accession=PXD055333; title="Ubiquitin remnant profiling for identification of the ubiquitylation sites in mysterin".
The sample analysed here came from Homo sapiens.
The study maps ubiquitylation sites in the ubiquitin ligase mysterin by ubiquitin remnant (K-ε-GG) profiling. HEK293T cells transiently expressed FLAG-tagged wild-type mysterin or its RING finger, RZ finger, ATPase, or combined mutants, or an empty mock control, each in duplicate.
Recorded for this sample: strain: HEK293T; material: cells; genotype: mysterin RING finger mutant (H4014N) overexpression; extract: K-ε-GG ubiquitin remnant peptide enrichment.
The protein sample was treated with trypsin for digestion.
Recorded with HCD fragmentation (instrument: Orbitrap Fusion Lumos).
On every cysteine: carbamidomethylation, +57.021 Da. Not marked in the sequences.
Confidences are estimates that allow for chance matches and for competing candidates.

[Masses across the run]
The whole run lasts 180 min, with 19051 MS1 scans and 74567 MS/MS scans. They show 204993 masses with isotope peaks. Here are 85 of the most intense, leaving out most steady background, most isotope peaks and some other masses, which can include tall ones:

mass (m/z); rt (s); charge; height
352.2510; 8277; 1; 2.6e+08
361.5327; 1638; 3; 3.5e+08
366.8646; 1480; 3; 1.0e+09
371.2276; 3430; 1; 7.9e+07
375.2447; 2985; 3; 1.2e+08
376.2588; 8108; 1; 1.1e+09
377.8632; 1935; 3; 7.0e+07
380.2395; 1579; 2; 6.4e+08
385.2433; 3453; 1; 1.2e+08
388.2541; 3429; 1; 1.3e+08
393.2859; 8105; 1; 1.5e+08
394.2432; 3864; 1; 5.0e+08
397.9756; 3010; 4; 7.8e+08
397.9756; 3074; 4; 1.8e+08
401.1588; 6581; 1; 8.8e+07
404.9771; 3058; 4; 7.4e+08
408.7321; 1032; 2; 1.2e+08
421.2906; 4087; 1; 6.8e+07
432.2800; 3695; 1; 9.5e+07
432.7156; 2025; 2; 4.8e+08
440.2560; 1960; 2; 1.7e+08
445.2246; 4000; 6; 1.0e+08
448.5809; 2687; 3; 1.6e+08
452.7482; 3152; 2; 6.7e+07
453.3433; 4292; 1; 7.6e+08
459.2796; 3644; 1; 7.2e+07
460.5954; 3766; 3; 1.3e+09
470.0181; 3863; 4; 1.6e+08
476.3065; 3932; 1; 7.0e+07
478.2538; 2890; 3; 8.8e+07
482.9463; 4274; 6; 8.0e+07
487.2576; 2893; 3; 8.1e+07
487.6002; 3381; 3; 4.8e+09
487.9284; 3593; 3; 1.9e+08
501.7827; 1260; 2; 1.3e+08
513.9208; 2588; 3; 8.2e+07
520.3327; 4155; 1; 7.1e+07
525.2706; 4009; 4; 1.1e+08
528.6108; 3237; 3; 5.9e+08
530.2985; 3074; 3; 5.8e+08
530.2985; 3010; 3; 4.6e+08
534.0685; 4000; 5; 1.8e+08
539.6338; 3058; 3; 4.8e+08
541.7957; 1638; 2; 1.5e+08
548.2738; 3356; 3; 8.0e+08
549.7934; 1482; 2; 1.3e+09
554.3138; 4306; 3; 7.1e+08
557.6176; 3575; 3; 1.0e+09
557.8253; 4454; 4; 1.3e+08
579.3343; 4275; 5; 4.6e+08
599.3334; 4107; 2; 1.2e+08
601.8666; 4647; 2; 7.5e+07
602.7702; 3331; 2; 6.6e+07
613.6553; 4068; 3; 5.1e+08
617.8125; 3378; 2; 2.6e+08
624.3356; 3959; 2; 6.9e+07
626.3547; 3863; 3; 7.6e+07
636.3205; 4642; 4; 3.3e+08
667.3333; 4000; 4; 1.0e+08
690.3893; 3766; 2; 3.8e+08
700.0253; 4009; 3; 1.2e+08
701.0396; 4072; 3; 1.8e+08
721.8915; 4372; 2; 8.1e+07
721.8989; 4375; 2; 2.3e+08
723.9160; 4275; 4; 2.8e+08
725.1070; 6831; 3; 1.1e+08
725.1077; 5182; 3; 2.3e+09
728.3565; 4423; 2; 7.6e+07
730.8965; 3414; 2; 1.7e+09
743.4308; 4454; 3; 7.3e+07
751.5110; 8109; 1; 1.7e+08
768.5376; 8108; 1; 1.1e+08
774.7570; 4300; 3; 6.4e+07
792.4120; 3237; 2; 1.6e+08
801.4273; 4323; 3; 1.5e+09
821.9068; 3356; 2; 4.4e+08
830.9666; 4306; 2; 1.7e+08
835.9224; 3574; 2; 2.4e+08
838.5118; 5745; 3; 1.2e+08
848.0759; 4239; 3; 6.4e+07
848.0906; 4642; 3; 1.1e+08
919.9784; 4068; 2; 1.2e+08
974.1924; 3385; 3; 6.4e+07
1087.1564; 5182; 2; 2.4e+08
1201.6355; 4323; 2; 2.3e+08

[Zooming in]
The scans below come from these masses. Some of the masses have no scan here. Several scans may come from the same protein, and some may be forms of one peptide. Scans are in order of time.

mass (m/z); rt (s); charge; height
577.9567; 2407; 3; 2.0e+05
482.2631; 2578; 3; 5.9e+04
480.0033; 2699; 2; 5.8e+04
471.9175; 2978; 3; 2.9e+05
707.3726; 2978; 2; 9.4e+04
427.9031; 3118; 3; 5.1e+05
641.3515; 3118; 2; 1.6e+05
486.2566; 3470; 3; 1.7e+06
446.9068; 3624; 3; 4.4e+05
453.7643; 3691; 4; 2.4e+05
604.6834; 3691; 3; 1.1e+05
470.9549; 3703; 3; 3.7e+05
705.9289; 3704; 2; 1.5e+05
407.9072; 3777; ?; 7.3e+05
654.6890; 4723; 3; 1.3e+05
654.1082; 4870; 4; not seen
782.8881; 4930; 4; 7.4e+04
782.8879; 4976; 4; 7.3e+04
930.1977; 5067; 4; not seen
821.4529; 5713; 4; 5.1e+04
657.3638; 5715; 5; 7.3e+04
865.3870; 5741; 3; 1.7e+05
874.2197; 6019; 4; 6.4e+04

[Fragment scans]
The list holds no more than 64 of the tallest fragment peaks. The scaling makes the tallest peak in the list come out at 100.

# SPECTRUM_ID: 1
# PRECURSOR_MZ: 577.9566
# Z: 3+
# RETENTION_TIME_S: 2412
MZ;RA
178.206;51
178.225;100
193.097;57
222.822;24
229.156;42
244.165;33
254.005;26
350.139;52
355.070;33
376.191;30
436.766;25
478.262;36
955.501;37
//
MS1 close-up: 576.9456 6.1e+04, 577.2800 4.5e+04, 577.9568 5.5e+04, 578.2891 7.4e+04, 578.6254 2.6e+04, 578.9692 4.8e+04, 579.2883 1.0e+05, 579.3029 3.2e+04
Sequence: GYEK(+114.04)GQPDEELKPK
Certainty: 60%
Also possible: none
Fragment assignments: 193.097 is a2; 244.165 is y2; 350.139 is b3; 478.262 is y8^2; 955.501 is y8

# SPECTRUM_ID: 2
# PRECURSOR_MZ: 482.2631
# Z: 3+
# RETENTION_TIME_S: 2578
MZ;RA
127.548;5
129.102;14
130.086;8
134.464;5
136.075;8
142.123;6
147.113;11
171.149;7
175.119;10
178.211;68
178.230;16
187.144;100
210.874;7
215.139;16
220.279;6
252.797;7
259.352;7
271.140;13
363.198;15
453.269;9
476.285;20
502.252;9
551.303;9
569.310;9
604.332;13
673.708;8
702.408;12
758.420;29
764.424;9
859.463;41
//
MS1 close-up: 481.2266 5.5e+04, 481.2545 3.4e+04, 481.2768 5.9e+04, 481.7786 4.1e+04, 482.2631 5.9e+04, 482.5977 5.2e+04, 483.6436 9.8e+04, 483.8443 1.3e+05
Sequence: TLEK(+114.04)TGPQLTSR
Certainty: 99%
Also possible: none
Fragment assignments: 175.119 is y1; 187.144 is a2; 215.139 is b2; 363.198 is y3; 476.285 is y4; 551.303 is y9^2; 758.420 is y7; 859.463 is y8

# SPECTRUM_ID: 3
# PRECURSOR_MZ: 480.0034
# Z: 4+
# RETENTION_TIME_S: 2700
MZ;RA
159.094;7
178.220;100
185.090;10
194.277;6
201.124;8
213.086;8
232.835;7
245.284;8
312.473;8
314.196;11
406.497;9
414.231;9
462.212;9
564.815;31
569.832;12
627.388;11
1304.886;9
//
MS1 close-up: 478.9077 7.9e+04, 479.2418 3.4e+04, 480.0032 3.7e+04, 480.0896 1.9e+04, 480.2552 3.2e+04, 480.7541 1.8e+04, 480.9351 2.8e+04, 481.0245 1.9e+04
Sequence: LASAAYPDPSK(+114.04)QKPMAK
Certainty: 35%
Also possible: LASAAYPDPSKQK(+114.04)PMAK - 15%; LASAAYPDPSKQKPMAK(+114.04) - 10%
The doubt is over which residue is modified.
Fragment assignments (best match): 201.124 is y2-17; 414.231 is b5; 564.815 is y9^2

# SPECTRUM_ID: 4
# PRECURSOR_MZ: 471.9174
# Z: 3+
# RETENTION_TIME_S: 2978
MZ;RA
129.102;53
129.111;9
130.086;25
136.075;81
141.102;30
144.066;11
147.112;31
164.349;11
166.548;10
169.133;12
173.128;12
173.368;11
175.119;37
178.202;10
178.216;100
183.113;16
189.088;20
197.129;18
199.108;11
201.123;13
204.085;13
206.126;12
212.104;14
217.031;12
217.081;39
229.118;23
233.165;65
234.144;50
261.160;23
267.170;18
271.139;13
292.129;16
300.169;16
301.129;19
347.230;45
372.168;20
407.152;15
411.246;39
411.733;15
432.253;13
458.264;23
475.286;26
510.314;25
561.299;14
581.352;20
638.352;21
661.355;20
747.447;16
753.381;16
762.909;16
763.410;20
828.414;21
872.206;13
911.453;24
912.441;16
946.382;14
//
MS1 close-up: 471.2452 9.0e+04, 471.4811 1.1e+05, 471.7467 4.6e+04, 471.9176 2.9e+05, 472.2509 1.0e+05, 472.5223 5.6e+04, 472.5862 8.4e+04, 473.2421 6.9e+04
Sequence: FIK(+114.04)GTDYQLSK
Certainty: 99%
Also possible: none
Fragment assignments: 129.102 is y1-18; 130.086 is y1-17; 136.075 is Imm-Y; 147.112 is y1; 233.165 is a2; 234.144 is y2; 261.160 is b2; 347.230 is y3; 458.264 is y4-17; 475.286 is y4; 638.352 is y5; 661.355 is b5; 753.381 is y6; 911.453 is y8

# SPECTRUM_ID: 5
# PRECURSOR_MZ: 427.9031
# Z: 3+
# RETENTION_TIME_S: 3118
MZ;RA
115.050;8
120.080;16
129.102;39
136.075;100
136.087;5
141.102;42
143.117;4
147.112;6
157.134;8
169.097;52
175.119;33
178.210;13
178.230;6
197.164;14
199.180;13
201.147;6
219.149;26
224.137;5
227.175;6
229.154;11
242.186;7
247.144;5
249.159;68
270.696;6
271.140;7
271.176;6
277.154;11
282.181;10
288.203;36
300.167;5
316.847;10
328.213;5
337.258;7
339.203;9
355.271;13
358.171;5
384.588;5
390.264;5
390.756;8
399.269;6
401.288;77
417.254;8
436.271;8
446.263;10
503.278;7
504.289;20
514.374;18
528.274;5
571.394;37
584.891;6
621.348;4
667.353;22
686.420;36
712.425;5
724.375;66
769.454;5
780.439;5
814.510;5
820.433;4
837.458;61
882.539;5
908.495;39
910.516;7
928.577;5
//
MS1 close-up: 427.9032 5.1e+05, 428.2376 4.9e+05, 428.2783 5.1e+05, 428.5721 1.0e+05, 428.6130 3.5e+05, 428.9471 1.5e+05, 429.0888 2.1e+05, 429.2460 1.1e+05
Sequence: YLPALGYSK(+114.04)R
Certainty: 99%
Also possible: none
Fragment assignments: 136.075 is Imm-Y; 175.119 is y1; 249.159 is a2; 277.154 is b2; 282.181 is internal LPA; 339.203 is internal PALG; 417.254 is y2; 503.278 is y8^2; 504.289 is y3; 667.353 is y4; 724.375 is y5; 820.433 is y6-17; 837.458 is y6; 908.495 is y7

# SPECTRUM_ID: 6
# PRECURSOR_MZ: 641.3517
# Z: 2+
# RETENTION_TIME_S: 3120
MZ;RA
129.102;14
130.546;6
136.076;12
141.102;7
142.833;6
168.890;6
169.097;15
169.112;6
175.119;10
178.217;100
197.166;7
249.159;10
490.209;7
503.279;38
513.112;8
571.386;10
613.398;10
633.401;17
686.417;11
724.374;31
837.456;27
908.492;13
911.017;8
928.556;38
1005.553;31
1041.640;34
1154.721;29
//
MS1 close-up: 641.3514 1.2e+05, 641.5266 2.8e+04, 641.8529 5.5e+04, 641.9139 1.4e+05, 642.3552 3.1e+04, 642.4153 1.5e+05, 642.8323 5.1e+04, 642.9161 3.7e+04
Same neutral mass as scan 5, at another charge and at about the same time. Shared peaks include scan 5's y1, y5, y6, y7 and y8^2.
Sequence: YLPALGYSK(+114.04)R
Certainty: 99%
Also possible: none
Fragment assignments: 136.076 is Imm-Y; 175.119 is y1; 249.159 is a2; 503.279 is y8^2; 724.374 is y5; 837.456 is y6; 908.492 is y7; 1005.553 is y8

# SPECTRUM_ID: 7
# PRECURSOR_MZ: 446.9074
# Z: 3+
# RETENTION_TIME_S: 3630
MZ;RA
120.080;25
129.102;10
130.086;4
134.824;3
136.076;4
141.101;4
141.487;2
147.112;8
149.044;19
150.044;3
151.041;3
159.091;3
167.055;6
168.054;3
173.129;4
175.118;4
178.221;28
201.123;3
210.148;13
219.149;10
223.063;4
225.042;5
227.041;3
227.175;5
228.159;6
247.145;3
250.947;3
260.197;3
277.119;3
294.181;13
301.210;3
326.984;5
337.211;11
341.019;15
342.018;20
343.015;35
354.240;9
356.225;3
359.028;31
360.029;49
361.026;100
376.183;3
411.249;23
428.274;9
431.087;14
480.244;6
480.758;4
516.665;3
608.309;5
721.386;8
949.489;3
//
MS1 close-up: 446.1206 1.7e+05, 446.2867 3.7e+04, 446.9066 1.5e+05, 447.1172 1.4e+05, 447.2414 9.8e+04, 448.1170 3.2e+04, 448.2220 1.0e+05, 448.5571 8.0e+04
Sequence: VFEK(+114.04)LQADFK
Certainty: 95%
Also possible: none
Fragment assignments: 120.080 is Imm-F; 129.102 is y1-18; 130.086 is y1-17; 147.112 is y1; 219.149 is a2; 247.145 is b2; 294.181 is y2; 376.183 is b3; 480.244 is y4; 608.309 is y5; 721.386 is y6

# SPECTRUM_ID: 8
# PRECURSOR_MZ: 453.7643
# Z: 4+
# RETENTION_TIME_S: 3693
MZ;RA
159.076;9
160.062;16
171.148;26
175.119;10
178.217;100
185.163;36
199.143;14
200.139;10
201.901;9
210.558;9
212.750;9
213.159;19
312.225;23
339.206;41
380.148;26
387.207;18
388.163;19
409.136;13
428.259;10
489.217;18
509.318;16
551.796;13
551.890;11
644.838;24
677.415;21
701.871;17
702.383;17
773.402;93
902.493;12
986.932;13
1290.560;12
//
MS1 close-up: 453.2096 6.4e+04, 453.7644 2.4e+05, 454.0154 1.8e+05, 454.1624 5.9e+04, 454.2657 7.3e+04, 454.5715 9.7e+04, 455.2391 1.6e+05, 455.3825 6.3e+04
Sequence: LVVVLCNLKPQK(+114.04)MR
Certainty: 90%
Also possible: none
Fragment assignments: 175.119 is y1; 185.163 is a2; 213.159 is b2; 312.225 is b3; 387.207 is y5^2; 388.163 is internal LCN; 644.838 is y9^2; 773.402 is y5

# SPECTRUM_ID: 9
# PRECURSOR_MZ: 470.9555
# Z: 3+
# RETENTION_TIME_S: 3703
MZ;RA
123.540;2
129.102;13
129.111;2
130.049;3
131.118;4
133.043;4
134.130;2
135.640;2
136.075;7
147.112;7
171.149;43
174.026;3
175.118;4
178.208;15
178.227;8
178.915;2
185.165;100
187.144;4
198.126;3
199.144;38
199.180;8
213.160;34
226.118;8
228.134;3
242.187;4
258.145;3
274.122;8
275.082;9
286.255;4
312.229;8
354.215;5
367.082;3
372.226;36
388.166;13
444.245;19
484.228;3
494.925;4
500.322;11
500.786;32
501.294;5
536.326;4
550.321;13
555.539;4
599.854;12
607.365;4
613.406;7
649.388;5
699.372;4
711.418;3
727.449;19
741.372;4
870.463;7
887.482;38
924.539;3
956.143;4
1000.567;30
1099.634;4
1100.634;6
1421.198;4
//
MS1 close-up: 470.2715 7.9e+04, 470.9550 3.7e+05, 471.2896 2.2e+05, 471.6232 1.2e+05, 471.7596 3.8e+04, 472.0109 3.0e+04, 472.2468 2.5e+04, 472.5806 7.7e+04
Against scan 8, this peptide measures about 401.18 Da lighter. The peaks in common include scan 8's b2 and b3. Moved by the same mass, divided by the ion's charge: that scan's y5 to 372.226 (y3 here), y9^2 to 444.245 (y7^2 here).
Sequence: LVVVLCNLKPQK
Certainty: 99%
Also possible: none
Fragment assignments: 129.102 is y1-18; 133.043 is Imm-C(cam); 147.112 is y1; 171.149 is internal VV-28; 185.165 is a2; 198.126 is internal PQ-28; 199.144 is internal VV; 213.160 is b2; 226.118 is internal PQ; 228.134 is internal NL; 242.187 is internal LK; 258.145 is y2-17; 274.122 is internal LC; 275.082 is internal CN; 312.229 is b3; 354.215 is y3-18; 372.226 is y3; 388.166 is internal LCN; 444.245 is y7^2; 500.322 is y4; 500.786 is y8^2; 550.321 is y9^2; 599.854 is y10^2; 613.406 is y5; 649.388 is y11^2; 727.449 is y6; 870.463 is y7-17; 887.482 is y7; 1000.567 is y8; 1099.634 is y9

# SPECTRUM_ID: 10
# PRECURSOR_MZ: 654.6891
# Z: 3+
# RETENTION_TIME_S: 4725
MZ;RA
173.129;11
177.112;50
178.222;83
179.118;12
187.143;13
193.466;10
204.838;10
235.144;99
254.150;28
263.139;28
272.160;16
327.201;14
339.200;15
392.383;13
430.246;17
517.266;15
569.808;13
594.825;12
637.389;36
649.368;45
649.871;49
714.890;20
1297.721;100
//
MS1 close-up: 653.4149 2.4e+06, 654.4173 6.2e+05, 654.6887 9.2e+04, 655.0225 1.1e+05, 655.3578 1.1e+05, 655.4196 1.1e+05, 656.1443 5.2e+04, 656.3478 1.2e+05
Sequence: YVASLMPLQK(+114.04)SISPWK
Certainty: 75%
Also possible: YVASLMPLQKSISPWK(+114.04) - 15%
The doubt is over which residue is modified.
Fragment assignments (best match): 235.144 is a2; 254.150 is internal ASL-18; 263.139 is b2; 272.160 is internal ASL; 430.246 is y3; 649.368 is y10^2; 649.871 is y10^2 isotope; 714.890 is y11^2; 1297.721 is y10

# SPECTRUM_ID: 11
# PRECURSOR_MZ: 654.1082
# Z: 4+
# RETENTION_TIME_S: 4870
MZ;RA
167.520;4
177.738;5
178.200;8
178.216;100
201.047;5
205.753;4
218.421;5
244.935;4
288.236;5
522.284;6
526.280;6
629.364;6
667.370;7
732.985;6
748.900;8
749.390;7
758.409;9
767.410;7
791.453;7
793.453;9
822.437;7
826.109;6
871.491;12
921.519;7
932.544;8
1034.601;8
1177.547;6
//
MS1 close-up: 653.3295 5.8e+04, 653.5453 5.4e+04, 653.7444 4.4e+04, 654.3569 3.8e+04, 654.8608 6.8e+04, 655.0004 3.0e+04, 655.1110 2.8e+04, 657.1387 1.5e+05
Sequence: KLYGK(+114.04)SPLFGQYFVLENPGTIK
Certainty: 45%
Also possible: K(+114.04)LYGKSPLFGQYFVLENPGTIK - 45%
The doubt is over which residue is modified.
Fragment assignments (best match): 629.364 is y6; 667.370 is b11^2; 748.900 is b12^2; 758.409 is y7; 822.437 is b13^2; 871.491 is y8

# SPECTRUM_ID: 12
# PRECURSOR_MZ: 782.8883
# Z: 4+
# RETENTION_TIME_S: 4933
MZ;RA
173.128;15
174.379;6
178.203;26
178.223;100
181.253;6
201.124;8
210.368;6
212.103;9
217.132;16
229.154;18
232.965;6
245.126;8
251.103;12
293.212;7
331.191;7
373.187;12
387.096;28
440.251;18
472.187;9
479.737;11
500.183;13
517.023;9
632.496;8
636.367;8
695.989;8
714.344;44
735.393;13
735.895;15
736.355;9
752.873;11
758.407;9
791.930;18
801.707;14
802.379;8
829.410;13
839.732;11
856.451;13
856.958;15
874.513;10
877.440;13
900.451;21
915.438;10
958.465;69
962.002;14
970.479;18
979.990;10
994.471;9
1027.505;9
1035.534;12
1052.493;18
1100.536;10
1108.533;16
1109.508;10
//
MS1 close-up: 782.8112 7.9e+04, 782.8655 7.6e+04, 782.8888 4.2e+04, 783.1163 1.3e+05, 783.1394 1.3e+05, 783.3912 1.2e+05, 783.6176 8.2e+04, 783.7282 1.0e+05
Sequence: SINKLDSPDPFK(+114.04)LNDPFQPFPGNDSPK
Certainty: 60%
Also possible: none
Fragment assignments: 173.128 is a2; 201.124 is b2; 373.187 is internal PFQ; 479.737 is y9^2; 714.344 is y7; 758.407 is b7; 958.465 is y9; 970.479 is b9

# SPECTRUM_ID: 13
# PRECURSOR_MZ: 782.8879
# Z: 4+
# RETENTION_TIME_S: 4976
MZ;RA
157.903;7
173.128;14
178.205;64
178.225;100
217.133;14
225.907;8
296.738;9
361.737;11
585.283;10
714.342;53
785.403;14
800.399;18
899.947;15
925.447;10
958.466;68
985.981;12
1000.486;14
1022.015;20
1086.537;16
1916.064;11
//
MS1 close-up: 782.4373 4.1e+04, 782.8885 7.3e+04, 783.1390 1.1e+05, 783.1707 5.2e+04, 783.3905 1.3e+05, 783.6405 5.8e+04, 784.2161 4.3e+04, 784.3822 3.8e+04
Sequence: SINK(+114.04)LDSPDPFKLNDPFQPFPGNDSPK
Certainty: 50%
Also possible: SINKLDSPDPFK(+114.04)LNDPFQPFPGNDSPK - 10%
The doubt is over which residue is modified.
Fragment assignments (best match): 173.128 is a2; 714.342 is y7; 785.403 is b6; 899.947 is b15^2; 958.466 is y9; 1022.015 is b17^2; 1086.537 is y10

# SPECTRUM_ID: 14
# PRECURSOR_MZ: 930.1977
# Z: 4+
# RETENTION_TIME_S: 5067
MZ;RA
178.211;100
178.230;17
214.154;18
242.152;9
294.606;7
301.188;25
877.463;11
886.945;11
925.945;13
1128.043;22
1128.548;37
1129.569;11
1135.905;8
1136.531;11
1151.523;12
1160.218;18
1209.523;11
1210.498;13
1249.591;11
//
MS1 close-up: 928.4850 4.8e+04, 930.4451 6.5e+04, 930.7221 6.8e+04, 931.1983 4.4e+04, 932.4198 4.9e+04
Sequence: QIAPEYFEK(+114.04)NEPYLEAACNDVDRWPAPVPGK
Certainty: 60%
Also possible: none
Fragment assignments: 214.154 is a2; 242.152 is b2; 301.188 is y3; 925.945 is precursor-17^4; 1128.043 is y20^2; 1128.548 is y20^2 isotope; 1249.591 is y22^2

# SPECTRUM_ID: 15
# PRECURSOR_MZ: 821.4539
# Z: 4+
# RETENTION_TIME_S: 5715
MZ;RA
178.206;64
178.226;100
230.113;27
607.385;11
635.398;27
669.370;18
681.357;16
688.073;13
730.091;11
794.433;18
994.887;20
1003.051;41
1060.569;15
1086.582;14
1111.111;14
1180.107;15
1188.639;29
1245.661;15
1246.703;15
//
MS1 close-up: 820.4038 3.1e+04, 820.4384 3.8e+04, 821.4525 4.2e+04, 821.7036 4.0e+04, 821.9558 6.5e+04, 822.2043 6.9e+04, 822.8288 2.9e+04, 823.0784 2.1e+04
Sequence: TQAPPSVILGVTNPFFAK(+114.04)TLQHWPHIIR
Certainty: 90%
Also possible: none
Fragment assignments: 230.113 is b2; 607.385 is internal PPSVIL; 635.398 is y5; 681.357 is b7; 794.433 is b8; 994.887 is y25^3; 1003.051 is y15^2; 1188.639 is y19^2

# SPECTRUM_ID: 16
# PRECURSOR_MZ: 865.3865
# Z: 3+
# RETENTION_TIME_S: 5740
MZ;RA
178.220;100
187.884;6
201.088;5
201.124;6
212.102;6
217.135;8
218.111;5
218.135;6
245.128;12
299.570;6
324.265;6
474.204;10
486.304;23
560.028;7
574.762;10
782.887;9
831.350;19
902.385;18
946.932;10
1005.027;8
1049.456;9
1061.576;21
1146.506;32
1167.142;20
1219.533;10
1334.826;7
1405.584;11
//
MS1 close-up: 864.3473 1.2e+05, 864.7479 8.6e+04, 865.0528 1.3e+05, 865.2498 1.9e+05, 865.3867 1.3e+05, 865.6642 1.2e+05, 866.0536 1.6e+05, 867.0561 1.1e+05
Sequence: IDPFGGDPFK(+114.04)GSDPFASDCFFR picked at isotope +1
Certainty: 60%
Also possible: none
Fragment assignments: 201.124 is a2; 831.350 is y6; 902.385 is y7; 1049.456 is y8; 1146.506 is y9; 1405.584 is y12

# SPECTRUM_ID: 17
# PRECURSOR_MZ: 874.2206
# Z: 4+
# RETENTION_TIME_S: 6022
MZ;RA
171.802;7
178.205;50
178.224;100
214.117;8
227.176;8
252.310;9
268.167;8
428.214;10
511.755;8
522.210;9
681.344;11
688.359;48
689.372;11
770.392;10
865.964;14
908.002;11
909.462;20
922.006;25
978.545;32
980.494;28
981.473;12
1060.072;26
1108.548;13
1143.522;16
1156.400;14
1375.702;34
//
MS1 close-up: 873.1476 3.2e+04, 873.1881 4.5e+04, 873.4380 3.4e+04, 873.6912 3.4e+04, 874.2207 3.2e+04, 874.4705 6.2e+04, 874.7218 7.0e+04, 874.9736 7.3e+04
Sequence: AGAEVVK(+114.04)QVEHPLLSGLLYPGLQALDEEYLK
Certainty: 90%
Also possible: none
Fragment assignments: 227.176 is internal LL; 268.167 is internal PGL; 428.214 is b5; 681.344 is y5; 688.359 is y12^2; 909.462 is y7; 922.006 is b17^2; 978.545 is b18^2; 980.494 is y8; 1060.072 is b19^2; 1108.548 is y9; 1375.702 is y12

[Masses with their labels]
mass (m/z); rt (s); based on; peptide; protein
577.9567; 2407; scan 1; GYEK(+114.04)GQPDEELKPK (uncertain); YARS1, if the peptide is right
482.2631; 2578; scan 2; TLEK(+114.04)TGPQLTSR; DENND6A
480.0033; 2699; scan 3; LASAAYPDPSK(+114.04)QKPMAK (only a guess); YARS1, if the peptide is right
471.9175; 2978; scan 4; FIK(+114.04)GTDYQLSK; YARS1
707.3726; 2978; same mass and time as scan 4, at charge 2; FIK(+114.04)GTDYQLSK; YARS1
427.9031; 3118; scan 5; YLPALGYSK(+114.04)R; YARS1
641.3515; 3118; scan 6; YLPALGYSK(+114.04)R; YARS1
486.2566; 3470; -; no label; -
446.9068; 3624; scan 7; VFEK(+114.04)LQADFK; YARS1
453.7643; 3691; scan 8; LVVVLCNLKPQK(+114.04)MR; YARS1
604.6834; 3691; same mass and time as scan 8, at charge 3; LVVVLCNLKPQK(+114.04)MR; YARS1
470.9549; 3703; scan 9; LVVVLCNLKPQK; YARS1
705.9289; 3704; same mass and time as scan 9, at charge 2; LVVVLCNLKPQK; YARS1
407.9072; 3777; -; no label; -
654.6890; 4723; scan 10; YVASLMPLQK(+114.04)SISPWK (site uncertain); DENND6A
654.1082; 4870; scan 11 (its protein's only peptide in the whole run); KLYGK(+114.04)SPLFGQYFVLENPGTIK (site uncertain); MTARC1 (rests on one peptide)
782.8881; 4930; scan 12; SINKLDSPDPFK(+114.04)LNDPFQPFPGNDSPK (uncertain); EPS15, if the peptide is right
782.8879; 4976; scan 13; SINK(+114.04)LDSPDPFKLNDPFQPFPGNDSPK (uncertain); EPS15, if the peptide is right
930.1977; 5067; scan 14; QIAPEYFEK(+114.04)NEPYLEAACNDVDRWPAPVPGK (uncertain); DENND6A, if the peptide is right
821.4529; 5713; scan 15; TQAPPSVILGVTNPFFAK(+114.04)TLQHWPHIIR; DENND6A
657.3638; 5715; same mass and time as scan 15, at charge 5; TQAPPSVILGVTNPFFAK(+114.04)TLQHWPHIIR; DENND6A
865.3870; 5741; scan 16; IDPFGGDPFK(+114.04)GSDPFASDCFFR picked at isotope +1 (uncertain); EPS15, if the peptide is right
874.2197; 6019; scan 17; AGAEVVK(+114.04)QVEHPLLSGLLYPGLQALDEEYLK; YARS1

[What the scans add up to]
- Scans 2, 10 and 15: 3 peptides of Protein DENND6A (DENND6A, Q8IWF6). These scans cover residues 343-370, 454-469 and 485-496 of its 608 residues. Scan 14 may belong here too.
- Scans 4, 5, 6, 7, 8, 9 and 17: 6 peptides of Tyrosine--tRNA ligase, cytoplasmic (YARS1, P54577). These scans cover residues 117-127, 148-178, 198-207, 419-432 and 487-496 of its 528 residues. Scans 1 and 3 may belong here too.